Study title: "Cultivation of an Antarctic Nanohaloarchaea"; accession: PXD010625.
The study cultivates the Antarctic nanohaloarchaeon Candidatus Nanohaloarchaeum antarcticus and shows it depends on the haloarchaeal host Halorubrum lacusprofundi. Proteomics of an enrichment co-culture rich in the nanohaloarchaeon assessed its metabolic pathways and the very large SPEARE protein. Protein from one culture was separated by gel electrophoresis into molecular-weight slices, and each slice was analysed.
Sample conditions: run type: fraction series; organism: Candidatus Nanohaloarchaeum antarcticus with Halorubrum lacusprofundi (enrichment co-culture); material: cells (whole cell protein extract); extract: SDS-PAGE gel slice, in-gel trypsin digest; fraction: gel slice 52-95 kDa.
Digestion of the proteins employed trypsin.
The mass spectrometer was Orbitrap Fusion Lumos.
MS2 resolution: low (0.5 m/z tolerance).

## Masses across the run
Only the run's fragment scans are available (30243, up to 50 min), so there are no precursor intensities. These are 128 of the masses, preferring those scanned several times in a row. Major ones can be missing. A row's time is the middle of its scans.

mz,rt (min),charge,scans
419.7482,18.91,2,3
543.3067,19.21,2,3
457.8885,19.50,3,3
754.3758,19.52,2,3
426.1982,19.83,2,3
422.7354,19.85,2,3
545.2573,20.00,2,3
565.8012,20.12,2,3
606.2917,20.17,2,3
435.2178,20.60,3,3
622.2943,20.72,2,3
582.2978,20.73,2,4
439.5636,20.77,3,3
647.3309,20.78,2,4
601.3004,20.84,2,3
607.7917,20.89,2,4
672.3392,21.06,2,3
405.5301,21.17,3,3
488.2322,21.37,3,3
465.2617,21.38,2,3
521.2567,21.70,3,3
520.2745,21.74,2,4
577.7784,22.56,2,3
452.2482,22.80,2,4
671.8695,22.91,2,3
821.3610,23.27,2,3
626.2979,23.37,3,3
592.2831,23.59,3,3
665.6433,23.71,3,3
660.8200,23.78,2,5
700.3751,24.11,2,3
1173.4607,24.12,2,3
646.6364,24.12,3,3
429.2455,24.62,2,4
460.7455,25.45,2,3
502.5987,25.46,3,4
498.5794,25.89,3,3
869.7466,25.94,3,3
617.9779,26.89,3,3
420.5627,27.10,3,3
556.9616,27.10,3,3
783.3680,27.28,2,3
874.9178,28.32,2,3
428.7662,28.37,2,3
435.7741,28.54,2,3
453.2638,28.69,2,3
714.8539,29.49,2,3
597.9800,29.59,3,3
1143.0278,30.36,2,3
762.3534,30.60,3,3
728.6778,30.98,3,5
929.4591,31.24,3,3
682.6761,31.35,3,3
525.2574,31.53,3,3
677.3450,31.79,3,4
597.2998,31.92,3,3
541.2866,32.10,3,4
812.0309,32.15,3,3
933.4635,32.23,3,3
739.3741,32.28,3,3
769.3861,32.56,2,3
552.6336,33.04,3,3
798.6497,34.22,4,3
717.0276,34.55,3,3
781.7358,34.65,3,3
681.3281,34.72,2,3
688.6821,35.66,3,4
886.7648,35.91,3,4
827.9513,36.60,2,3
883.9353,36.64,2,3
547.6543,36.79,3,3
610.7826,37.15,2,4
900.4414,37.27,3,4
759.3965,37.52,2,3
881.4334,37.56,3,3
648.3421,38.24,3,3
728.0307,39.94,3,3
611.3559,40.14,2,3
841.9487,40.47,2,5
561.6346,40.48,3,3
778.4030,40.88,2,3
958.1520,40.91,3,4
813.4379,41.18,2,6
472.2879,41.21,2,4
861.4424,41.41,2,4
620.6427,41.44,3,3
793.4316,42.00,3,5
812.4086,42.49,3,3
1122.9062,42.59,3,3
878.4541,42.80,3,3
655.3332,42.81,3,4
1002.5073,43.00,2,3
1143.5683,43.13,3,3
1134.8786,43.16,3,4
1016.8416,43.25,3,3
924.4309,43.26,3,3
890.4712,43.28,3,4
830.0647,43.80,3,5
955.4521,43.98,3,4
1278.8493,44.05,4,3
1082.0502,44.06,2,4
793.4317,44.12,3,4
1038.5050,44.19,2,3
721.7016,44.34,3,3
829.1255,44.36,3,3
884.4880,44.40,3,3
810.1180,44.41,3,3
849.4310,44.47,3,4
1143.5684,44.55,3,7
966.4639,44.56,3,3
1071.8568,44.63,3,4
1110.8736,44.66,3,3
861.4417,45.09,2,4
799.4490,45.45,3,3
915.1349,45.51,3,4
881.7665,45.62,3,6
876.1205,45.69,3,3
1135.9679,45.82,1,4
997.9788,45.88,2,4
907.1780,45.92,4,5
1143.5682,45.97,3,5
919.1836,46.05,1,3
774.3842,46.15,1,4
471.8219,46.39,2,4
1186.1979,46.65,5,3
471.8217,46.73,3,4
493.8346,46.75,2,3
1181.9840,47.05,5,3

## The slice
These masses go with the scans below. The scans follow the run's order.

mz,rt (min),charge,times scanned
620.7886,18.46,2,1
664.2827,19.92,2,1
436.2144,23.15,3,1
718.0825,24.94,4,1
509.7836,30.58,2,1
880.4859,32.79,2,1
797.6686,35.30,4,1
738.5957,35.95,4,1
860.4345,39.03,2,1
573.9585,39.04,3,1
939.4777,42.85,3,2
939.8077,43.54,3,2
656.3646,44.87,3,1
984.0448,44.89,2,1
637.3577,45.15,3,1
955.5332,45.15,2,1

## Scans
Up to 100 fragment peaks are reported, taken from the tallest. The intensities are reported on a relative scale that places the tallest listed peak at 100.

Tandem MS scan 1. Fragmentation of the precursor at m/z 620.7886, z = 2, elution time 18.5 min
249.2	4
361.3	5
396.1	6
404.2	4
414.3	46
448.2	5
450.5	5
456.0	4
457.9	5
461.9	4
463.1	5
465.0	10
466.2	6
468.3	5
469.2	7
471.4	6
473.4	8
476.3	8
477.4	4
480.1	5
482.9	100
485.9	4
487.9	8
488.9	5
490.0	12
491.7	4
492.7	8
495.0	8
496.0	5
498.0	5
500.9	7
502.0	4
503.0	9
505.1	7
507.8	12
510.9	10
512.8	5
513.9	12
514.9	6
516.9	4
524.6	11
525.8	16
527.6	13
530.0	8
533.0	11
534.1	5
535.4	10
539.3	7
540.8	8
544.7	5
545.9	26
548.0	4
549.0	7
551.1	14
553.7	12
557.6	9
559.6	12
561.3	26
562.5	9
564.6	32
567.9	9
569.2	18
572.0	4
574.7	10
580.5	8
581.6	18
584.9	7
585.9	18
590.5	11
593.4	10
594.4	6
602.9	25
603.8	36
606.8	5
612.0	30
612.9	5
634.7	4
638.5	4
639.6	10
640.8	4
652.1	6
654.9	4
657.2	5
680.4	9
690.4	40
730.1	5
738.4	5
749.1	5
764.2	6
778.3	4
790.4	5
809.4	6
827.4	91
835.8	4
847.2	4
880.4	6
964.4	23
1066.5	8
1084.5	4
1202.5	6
Candidate: LYHHEAEGER 0.99
Explained peaks:
  249.2 a2
  361.3 y3
  414.3 b3 or y7^2+
  482.9 y8^2+
  561.3 y5
  562.5 y5 13C
  564.6 y9^2+
  612.0 precursor-18^2+
  680.4 b5
  690.4 y6
  809.4 y7-18
  827.4 y7
  880.4 b7
  964.4 y8
  1066.5 b9

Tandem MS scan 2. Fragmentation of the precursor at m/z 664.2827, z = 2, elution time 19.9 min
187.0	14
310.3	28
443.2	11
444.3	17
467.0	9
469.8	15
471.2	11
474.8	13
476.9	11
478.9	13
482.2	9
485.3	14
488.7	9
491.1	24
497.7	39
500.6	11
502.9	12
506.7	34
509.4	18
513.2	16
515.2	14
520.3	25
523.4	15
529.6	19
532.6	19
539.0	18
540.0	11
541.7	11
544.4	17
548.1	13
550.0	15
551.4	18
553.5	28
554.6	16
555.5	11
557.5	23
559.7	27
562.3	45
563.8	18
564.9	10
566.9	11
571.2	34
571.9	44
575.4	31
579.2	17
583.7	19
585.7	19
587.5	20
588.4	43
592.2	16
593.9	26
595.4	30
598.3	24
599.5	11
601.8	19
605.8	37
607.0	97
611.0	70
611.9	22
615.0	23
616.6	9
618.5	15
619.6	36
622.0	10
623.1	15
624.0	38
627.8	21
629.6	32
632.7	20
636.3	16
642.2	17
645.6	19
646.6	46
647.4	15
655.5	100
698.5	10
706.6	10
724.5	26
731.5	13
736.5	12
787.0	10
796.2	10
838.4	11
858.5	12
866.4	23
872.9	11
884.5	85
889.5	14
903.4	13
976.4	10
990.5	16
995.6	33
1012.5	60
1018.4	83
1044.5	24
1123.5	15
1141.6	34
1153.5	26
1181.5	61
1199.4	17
Candidate: DAEQC(+57.02)EREYK 0.99
Explained peaks:
  187.0 b2
  310.3 y2
  444.3 b4
  506.7 y7^2+
  571.2 y8^2+
  595.4 y4
  607.0 y9^2+
  655.5 precursor-18^2+
  724.5 y5
  866.4 y6-18
  884.5 y6
  889.5 b7
  1012.5 y7
  1018.4 b8
  1123.5 y8-18
  1141.6 y8
  1181.5 b9

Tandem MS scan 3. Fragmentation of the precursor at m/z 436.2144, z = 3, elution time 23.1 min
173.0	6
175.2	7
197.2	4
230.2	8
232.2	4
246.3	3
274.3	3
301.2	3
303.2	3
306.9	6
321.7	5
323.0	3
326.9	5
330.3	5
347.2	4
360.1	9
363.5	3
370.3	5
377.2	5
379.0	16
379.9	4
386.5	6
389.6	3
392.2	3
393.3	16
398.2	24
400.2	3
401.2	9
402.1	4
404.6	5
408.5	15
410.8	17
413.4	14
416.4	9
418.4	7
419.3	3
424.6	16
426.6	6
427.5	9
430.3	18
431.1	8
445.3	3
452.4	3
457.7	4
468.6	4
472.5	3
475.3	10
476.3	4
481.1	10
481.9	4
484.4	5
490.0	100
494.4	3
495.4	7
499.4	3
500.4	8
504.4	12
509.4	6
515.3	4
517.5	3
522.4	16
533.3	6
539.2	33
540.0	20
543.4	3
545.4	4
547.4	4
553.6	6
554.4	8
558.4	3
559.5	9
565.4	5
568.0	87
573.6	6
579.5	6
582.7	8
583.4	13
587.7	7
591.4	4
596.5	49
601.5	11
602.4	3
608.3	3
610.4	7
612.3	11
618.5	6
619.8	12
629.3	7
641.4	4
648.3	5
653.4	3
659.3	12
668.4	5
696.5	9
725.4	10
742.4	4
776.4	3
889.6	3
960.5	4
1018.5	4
Candidate: DGGVYRHEFAR 0.99
Explained peaks:
  173.0 b2
  175.2 y1
  230.2 b3
  246.3 y2
  360.1 y8^3+
  379.0 y9^3+
  393.3 y3
  398.2 y10^3+
  408.5 y6^2+
  430.3 precursor-18^3+
  490.0 y7^2+
  522.4 y4
  539.2 y8^2+
  568.0 y9^2+
  596.5 y10^2+
  648.3 b6
  659.3 y5

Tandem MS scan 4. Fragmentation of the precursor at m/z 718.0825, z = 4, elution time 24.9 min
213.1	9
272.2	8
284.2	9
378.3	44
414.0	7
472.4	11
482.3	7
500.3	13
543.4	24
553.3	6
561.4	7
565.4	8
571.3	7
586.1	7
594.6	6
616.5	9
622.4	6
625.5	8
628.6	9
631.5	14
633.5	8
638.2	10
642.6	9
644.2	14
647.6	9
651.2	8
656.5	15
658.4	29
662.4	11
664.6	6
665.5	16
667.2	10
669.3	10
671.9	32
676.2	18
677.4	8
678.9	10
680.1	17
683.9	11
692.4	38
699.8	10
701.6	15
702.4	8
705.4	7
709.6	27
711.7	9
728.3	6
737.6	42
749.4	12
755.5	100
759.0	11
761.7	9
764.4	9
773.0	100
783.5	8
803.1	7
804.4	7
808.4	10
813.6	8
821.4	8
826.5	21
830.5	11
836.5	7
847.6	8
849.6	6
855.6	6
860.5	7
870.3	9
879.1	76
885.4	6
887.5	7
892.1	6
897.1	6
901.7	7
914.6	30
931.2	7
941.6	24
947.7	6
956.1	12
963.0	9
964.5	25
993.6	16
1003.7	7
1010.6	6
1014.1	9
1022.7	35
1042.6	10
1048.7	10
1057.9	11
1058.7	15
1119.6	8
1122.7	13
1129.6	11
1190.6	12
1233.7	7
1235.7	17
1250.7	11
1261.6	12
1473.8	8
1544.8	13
Candidate: VSTGDKERSDDAPDAPDATDAPDATVPR 0.99
Explained peaks:
  272.2 y2
  378.3 y7^2+
  414.0 y8^2+
  472.4 y4
  543.4 y5
  571.3 b6-17
  631.5 b12^2+
  658.4 y6
  680.1 b13^2+
  737.6 b14^2+
  755.5 y7
  761.7 y22^3+
  773.0 b15^2+
  821.4 b16^2+
  826.5 y8
  879.1 b17^2+
  914.6 b18^2+
  941.6 y9
  1022.7 b20^2+
  1042.6 y10
  1057.9 b21^2+
  1190.6 b11
  1261.6 b12
  1473.8 b14
  1544.8 b15

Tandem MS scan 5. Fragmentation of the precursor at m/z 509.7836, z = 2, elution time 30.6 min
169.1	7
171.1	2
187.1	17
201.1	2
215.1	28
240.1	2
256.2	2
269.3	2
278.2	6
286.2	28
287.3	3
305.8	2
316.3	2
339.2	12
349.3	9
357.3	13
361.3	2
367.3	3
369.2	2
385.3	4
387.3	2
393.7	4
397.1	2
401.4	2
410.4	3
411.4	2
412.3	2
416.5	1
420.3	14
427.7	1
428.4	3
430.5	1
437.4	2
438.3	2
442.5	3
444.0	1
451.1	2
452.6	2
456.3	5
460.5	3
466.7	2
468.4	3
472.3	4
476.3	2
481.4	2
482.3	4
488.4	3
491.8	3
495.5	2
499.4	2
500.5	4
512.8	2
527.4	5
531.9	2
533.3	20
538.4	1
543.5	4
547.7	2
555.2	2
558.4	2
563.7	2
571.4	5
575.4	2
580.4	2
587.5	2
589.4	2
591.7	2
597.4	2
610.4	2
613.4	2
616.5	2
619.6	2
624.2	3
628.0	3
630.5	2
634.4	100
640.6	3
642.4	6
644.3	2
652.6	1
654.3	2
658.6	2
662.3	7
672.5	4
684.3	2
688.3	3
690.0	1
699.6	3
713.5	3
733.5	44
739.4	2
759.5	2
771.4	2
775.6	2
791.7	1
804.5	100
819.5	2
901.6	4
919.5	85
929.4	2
Candidate: VDAVTLAAMK 0.99
Explained peaks:
  187.1 a2
  215.1 b2
  278.2 y2
  286.2 b3
  349.3 y3
  357.3 a4
  385.3 b4
  420.3 y4
  468.4 b5-18
  533.3 y5
  571.4 a6
  616.5 y6-18
  634.4 y6
  642.4 a7
  713.5 a8
  733.5 y7
  804.5 y8
  901.6 y9-18
  919.5 y9

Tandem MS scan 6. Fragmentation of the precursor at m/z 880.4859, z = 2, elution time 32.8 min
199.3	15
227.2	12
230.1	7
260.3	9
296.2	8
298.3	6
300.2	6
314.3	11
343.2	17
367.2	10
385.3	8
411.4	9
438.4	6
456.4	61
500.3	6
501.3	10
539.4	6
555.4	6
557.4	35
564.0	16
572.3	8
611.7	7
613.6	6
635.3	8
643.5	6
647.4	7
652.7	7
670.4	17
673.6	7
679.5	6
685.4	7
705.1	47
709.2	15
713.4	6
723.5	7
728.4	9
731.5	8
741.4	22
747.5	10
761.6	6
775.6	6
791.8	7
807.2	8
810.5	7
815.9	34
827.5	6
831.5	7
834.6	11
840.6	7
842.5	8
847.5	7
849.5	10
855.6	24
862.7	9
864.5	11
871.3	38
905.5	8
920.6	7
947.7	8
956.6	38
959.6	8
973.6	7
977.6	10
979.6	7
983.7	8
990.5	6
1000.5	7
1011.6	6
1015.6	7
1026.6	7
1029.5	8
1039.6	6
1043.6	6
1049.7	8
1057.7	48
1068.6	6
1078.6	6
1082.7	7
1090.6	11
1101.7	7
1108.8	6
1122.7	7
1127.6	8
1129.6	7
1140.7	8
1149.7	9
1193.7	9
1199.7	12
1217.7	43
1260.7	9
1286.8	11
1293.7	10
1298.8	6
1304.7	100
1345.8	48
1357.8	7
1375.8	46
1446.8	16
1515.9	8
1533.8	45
Candidate: ILSAASC(+57.02)TTNAITPVLK 0.99
Explained peaks:
  199.3 a2
  227.2 b2
  260.3 y2
  296.2 b3-18
  314.3 b3
  367.2 b4-18
  385.3 b4
  456.4 y4
  539.4 y5-18
  557.4 y5
  670.4 y6
  685.4 b7-18
  723.5 y7-18
  741.4 y7
  855.6 y8
  871.3 precursor-18^2+
  905.5 b9
  956.6 y9
  1039.6 y10-18
  1057.7 y10
  1090.6 b11
  1199.7 y11-18
  1217.7 y11
  1286.8 b13-18 or y12-18
  1304.7 y12
  1357.8 y13-18
  1375.8 y13
  1446.8 y14
  1515.9 y15-18
  1533.8 y15

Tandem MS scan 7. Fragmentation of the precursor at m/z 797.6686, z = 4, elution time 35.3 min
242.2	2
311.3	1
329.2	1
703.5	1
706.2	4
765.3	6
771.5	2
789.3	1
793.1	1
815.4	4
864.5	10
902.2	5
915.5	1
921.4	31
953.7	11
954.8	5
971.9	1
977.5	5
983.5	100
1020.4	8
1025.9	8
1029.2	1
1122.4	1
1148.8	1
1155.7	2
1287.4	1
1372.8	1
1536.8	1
Candidate: IQSVGLFMGSEREEVDRVPAGNIASVTGLR 0.90
Explained peaks:
  242.2 b2
  329.2 b3
  703.5 y7
  706.2 y14^2+
  771.5 y22^3+
  815.4 y23^3+
  864.5 y24^3+
  902.2 y25^3+
  953.7 y27^3+
  1025.9 y29^3+
  1155.7 y12

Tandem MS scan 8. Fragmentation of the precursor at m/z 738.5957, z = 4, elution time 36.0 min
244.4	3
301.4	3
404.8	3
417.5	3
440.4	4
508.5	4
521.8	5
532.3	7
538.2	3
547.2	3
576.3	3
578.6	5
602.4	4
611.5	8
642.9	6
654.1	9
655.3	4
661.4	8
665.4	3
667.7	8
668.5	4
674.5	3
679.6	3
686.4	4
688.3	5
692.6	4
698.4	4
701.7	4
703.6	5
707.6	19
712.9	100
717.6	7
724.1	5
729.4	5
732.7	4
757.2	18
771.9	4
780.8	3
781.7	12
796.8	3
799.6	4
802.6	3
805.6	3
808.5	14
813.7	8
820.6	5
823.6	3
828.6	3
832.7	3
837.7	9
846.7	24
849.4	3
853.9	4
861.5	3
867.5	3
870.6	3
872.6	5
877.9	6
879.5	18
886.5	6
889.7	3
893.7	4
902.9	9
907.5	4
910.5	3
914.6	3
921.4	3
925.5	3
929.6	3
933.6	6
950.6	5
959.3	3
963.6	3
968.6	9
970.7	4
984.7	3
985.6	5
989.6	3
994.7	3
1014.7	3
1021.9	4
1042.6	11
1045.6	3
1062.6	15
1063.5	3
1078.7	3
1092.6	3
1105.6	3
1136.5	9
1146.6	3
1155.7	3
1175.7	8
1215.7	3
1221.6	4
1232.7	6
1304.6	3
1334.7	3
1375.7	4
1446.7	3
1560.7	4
Candidate: not identified

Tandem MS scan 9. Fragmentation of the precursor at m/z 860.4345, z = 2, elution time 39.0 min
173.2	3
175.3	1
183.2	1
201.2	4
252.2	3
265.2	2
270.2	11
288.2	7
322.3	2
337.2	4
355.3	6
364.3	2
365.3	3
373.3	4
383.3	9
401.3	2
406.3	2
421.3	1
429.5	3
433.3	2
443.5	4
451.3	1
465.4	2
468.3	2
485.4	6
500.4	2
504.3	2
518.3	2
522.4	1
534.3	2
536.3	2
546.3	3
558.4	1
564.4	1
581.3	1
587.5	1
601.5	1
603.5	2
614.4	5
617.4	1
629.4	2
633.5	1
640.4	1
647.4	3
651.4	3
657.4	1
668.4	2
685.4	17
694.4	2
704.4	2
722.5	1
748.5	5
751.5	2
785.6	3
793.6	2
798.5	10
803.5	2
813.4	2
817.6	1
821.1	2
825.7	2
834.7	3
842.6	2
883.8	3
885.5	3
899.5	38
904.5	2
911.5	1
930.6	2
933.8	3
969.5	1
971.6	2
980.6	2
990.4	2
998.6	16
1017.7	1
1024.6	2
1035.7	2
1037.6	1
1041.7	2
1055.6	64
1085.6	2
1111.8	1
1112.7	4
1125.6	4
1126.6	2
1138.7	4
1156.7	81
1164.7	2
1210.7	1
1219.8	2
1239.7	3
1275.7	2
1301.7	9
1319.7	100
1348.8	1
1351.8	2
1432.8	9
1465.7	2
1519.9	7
Candidate: EASIYTGVTIAEYFR 0.99
Explained peaks:
  173.2 a2
  201.2 b2
  270.2 b3-18
  288.2 b3
  322.3 y2
  373.3 a4
  383.3 b4-18
  401.3 b4
  485.4 y3
  546.3 b5-18
  614.4 y4
  647.4 b6-18
  651.4 y11-18^2+
  685.4 y5
  694.4 a7
  704.4 b7-18
  798.5 y6
  899.5 y7
  998.6 y8
  1035.7 b10
  1055.6 y9
  1138.7 y10-18
  1156.7 y10
  1301.7 y11-18
  1319.7 y11
  1432.8 y12
  1519.9 y13

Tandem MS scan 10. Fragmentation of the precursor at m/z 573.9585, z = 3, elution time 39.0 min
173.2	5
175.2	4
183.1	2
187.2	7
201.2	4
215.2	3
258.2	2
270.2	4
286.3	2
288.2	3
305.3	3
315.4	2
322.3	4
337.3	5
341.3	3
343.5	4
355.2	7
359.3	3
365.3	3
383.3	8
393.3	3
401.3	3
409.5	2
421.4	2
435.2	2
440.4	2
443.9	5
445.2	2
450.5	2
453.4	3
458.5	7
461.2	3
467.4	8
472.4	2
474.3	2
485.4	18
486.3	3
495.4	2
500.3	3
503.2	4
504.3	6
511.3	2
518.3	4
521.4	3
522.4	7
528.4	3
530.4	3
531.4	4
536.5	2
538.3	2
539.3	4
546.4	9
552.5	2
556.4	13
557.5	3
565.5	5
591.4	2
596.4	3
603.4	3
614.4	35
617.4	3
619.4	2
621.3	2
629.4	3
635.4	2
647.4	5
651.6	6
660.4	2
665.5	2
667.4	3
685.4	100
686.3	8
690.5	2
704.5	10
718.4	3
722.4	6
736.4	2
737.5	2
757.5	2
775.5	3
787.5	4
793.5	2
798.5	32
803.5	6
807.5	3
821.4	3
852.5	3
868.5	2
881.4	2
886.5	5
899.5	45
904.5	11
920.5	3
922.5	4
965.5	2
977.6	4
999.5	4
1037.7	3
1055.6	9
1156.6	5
Same neutral mass as scan 9, at another charge and at about the same time. The peaks in common include scan 9's y2, y3, y4, y5, y6, y7, y9 and y10.
Candidate: EASIYTGVTIAEYFR 0.99
Explained peaks:
  173.2 a2
  175.2 y1
  183.1 b2-18
  201.2 b2
  270.2 b3-18
  288.2 b3
  322.3 y2
  383.3 b4-18
  401.3 b4
  467.4 y3-18
  485.4 y3
  486.3 y3 13C
  546.4 b5-18
  596.4 y4-18
  614.4 y4
  647.4 b6-18
  665.5 b6
  667.4 y5-18
  685.4 y5
  686.3 y5 13C
  704.5 b7-18
  722.4 b7
  798.5 y6
  821.4 b8
  899.5 y7
  904.5 b9-18
  922.5 b9
  1055.6 y9
  1156.6 y10

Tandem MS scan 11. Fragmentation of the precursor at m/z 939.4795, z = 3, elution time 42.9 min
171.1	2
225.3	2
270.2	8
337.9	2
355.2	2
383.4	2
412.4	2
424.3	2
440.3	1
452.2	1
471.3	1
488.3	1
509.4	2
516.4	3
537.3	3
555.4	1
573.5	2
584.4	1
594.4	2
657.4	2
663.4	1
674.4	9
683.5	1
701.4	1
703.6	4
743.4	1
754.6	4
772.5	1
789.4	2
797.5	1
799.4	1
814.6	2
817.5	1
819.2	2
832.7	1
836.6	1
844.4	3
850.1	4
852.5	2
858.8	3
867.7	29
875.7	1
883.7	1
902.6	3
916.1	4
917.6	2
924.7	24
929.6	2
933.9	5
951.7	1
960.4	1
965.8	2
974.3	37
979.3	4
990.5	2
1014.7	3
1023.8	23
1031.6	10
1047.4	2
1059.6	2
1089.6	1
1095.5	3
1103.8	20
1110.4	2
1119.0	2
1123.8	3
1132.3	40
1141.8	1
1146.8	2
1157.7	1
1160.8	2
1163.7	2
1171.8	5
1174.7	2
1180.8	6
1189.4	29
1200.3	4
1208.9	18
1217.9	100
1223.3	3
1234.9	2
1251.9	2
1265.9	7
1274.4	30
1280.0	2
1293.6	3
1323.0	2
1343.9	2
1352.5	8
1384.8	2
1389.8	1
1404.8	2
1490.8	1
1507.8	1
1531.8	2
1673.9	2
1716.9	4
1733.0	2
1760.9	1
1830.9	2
Candidate: IGVLGNGC(+57.02)VVNPETLFDEIDTLRER 0.99
Explained peaks:
  171.1 b2
  270.2 b3
  337.9 y5^2+
  516.4 y8^2+
  537.3 b6-17
  674.4 y5
  850.1 y22^3+
  867.7 y14^2+
  902.6 y7
  924.7 y15^2+
  974.3 y16^2+
  1023.8 y17^2+
  1031.6 y8
  1103.8 y18^2+
  1132.3 y19^2+
  1189.4 y20^2+
  1208.9 y21-18^2+
  1217.9 y21^2+
  1274.4 y22^2+
  1293.6 y10
  1352.5 y24^2+
  1716.9 y14-17
  1830.9 y15-17

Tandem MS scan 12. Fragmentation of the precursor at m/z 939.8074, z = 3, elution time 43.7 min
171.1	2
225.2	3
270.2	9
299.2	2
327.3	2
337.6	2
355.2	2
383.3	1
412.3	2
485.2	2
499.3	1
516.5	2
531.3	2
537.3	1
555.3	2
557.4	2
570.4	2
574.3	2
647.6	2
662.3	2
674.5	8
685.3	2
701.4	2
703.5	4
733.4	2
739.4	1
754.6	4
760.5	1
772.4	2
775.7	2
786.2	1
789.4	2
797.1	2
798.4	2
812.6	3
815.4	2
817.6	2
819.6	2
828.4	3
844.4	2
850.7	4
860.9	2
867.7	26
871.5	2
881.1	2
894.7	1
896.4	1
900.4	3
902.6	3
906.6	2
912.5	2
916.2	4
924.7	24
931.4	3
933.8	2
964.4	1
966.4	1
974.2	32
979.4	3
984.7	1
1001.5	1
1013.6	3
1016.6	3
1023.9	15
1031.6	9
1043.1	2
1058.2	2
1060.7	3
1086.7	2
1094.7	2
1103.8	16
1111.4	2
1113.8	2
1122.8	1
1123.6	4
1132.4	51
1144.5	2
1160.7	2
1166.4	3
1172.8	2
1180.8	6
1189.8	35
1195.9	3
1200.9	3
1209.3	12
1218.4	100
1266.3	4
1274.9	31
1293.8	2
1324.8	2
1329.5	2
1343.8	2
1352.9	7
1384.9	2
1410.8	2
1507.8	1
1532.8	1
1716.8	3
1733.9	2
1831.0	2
Compared with scan 11, this peptide measures about 0.98 Da heavier. Recurring here: scan 11's y16^2+, y17^2+, y18^2+, y19^2+, y20^2+, y21^2+, y22^2+ and y24^2+.
Candidate: IGVLGN(+0.98)GC(+57.02)VVNPETLFDEIDTLRER 0.95
Explained peaks:
  171.1 b2
  270.2 b3
  674.5 y5
  812.6 y21^3+
  867.7 y14^2+
  902.6 y7
  924.7 y15^2+
  974.2 y16^2+
  1013.6 y8-18
  1023.9 y17^2+
  1031.6 y8
  1103.8 y18^2+
  1132.4 y19^2+
  1180.8 y20-18^2+
  1189.8 y20^2+
  1209.3 y21-18^2+
  1218.4 y21^2+
  1274.9 y22^2+
  1352.9 y24^2+
  1716.8 y14-17
  1733.9 y14
  1831.0 y15-17

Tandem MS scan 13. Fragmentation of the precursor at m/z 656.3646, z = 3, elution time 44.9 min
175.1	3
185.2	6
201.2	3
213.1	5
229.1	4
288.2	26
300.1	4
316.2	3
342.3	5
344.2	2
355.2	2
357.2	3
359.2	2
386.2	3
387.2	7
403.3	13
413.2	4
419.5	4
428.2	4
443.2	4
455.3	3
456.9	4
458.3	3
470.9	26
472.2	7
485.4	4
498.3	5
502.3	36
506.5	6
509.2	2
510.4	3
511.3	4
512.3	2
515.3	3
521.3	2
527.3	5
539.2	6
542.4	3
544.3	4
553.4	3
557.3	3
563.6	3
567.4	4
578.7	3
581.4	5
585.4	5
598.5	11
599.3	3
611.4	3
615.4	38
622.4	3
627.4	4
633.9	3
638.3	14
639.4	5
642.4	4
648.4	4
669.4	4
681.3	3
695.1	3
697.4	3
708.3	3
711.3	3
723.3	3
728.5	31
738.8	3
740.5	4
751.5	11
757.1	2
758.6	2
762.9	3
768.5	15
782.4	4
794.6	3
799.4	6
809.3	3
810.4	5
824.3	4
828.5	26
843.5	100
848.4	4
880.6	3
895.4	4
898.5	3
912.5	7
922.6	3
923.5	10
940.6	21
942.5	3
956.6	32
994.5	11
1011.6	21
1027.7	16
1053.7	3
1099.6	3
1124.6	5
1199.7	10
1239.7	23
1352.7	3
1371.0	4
Candidate: VLAENAGLD(+57.02)AIDLLVDLR 0.90
Explained peaks:
  175.1 y1
  185.2 a2
  213.1 b2
  288.2 y2
  386.2 y3-17
  403.3 y3
  413.2 b4
  470.9 b9^2+
  485.4 y4-17
  502.3 y4
  527.3 b5
  581.4 b6-17
  598.5 b6 or y5-17
  615.4 y5
  638.3 b7-17
  639.4 b7-17 13C
  728.5 y6
  751.5 b8-17
  768.5 b8
  843.5 y7
  923.5 b9-17
  940.6 b9
  956.6 y8
  994.5 b10-17
  1011.6 b10
  1027.7 y9
  1124.6 b11
  1199.7 y10
  1239.7 b12
  1352.7 b13

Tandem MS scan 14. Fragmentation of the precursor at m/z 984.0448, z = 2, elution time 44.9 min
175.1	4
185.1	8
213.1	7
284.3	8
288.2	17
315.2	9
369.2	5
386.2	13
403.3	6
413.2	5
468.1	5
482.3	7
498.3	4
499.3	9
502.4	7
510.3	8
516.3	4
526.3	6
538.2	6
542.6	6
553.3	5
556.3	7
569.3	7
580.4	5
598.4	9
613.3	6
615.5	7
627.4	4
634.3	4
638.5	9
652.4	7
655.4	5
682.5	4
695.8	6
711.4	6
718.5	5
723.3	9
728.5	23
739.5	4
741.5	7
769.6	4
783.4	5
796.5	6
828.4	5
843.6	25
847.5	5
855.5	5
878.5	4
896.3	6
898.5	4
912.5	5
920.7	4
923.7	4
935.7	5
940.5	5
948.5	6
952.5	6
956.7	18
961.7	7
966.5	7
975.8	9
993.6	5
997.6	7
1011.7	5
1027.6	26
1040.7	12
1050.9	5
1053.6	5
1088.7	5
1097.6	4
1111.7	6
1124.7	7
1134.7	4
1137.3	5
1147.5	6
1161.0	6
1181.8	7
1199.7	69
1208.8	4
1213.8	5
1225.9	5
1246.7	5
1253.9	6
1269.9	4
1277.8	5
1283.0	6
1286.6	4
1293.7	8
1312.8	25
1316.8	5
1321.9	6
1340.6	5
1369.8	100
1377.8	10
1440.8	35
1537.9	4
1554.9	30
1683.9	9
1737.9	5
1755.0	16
Same neutral mass as scan 13, at another charge and at about the same time. Shared peaks include that scan's y3, y4, y5, y6, y7, y8, y9 and y10.
Candidate: VLAENAGLD(+57.02)AIDLLVDLR 0.90
Explained peaks:
  175.1 y1
  185.1 a2
  284.3 b3
  288.2 y2
  386.2 y3-17
  403.3 y3
  413.2 b4
  499.3 a5
  502.4 y4
  510.3 b5-17
  580.4 b6-18
  598.4 b6
  615.5 y5
  627.4 a7
  638.5 b7-17
  655.4 b7
  711.4 y6-17
  728.5 y6
  843.6 y7
  912.5 a9
  940.5 b9
  956.7 y8
  993.6 b10-18
  1027.6 y9
  1124.7 b11
  1181.8 y10-18
  1199.7 y10
  1312.8 y11
  1369.8 y12
  1440.8 y13
  1537.9 y14-17
  1554.9 y14
  1683.9 y15
  1737.9 y16-17
  1755.0 y16

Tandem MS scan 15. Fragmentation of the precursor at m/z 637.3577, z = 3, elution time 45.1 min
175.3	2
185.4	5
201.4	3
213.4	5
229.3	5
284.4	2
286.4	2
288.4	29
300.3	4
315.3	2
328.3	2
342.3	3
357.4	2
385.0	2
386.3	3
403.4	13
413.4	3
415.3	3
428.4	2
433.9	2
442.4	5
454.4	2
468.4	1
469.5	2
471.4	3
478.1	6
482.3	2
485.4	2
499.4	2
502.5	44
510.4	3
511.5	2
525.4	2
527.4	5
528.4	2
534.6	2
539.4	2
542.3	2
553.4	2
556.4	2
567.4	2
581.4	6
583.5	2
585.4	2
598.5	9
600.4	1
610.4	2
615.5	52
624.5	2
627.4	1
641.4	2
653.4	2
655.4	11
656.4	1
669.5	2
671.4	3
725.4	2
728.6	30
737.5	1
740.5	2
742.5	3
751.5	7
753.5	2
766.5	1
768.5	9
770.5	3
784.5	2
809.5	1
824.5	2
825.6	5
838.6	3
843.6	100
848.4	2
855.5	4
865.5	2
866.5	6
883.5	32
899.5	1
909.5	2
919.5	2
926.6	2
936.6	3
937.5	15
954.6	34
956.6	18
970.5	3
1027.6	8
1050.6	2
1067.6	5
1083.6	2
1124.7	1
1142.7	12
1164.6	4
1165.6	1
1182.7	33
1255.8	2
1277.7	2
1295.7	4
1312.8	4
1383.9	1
Against scan 13, the neutral mass is about 57.02 Da lighter. Recurring here: that scan's y2, y3, y4, y5, y6, y7, y8 and y9. Moved by the same mass, divided by the ion's charge: that scan's b9 to 883.5, b9^2+ to 442.4, b10 to 954.6, b11 to 1067.6, b12 to 1182.7.
Candidate: VLAENAGLDAIDLLVDLR 0.99
Explained peaks:
  175.3 y1
  213.4 b2
  288.4 y2
  386.3 y3-17
  403.4 y3
  413.4 b4
  442.4 b9^2+
  478.1 b10^2+
  485.4 y4-17
  502.5 y4
  510.4 b5-17
  527.4 b5
  528.4 b5 13C
  534.6 b11^2+
  581.4 b6-17
  598.5 b6
  615.5 y5
  655.4 b7
  656.4 b7 13C
  728.6 y6
  751.5 b8-17
  768.5 b8
  825.6 y7-18
  843.6 y7
  865.5 b9-18
  866.5 b9-17
  883.5 b9
  936.6 b10-18
  937.5 b10-17
  954.6 b10
  956.6 y8
  1027.6 y9
  1050.6 b11-17
  1067.6 b11
  1142.7 y10
  1164.6 b12-18
  1182.7 b12
  1255.8 y11
  1295.7 b13
  1312.8 y12
  1383.9 y13

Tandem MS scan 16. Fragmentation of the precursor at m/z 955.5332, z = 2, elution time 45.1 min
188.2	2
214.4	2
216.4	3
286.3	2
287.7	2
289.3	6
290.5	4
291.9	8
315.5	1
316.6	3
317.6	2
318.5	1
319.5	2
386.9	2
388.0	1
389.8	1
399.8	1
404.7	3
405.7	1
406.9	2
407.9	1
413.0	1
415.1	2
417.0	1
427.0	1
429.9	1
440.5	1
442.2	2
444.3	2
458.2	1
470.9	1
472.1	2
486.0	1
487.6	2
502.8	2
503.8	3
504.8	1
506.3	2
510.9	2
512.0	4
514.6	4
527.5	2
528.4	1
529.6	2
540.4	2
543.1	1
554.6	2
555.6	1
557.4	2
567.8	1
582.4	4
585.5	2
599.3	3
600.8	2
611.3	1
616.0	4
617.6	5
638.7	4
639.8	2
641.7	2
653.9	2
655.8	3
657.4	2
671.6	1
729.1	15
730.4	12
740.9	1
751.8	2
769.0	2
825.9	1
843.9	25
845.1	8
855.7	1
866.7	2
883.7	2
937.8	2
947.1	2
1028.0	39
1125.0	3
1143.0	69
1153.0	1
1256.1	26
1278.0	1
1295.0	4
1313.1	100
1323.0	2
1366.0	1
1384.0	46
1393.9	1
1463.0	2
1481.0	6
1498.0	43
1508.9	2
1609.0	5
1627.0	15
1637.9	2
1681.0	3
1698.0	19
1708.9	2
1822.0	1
Same neutral mass as scan 15, in a different charge state and at about the same time. Recurring here: scan 15's b7, b9, y7, y9, y10, y11, y12 and y13.
Candidate: VLAENAGLDAIDLLVDLR 0.98
Explained peaks:
  514.6 y9^2+
  638.7 b7-17
  639.8 b7-17 13C
  655.8 b7
  751.8 b8-17
  843.9 y7
  883.7 b9
  937.8 b10-17
  1028.0 y9
  1125.0 y10-18
  1143.0 y10
  1256.1 y11
  1295.0 y12-18
  1313.1 y12
  1384.0 y13
  1481.0 y14-17
  1498.0 y14
  1609.0 y15-18
  1627.0 y15
  1698.0 y16

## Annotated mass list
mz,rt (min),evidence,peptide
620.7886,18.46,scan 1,LYHHEAEGER
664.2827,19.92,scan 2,DAEQC(+57.02)EREYK
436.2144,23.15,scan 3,DGGVYRHEFAR
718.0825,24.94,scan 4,VSTGDKERSDDAPDAPDATDAPDATVPR
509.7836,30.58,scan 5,VDAVTLAAMK
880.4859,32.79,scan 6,ILSAASC(+57.02)TTNAITPVLK
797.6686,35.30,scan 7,IQSVGLFMGSEREEVDRVPAGNIASVTGLR
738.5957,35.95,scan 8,no label
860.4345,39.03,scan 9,EASIYTGVTIAEYFR
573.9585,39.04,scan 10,EASIYTGVTIAEYFR
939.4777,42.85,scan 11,IGVLGNGC(+57.02)VVNPETLFDEIDTLRER
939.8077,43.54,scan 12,IGVLGN(+0.98)GC(+57.02)VVNPETLFDEIDTLRER
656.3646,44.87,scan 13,VLAENAGLD(+57.02)AIDLLVDLR
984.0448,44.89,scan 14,VLAENAGLD(+57.02)AIDLLVDLR
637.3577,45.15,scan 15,VLAENAGLDAIDLLVDLR
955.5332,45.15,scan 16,VLAENAGLDAIDLLVDLR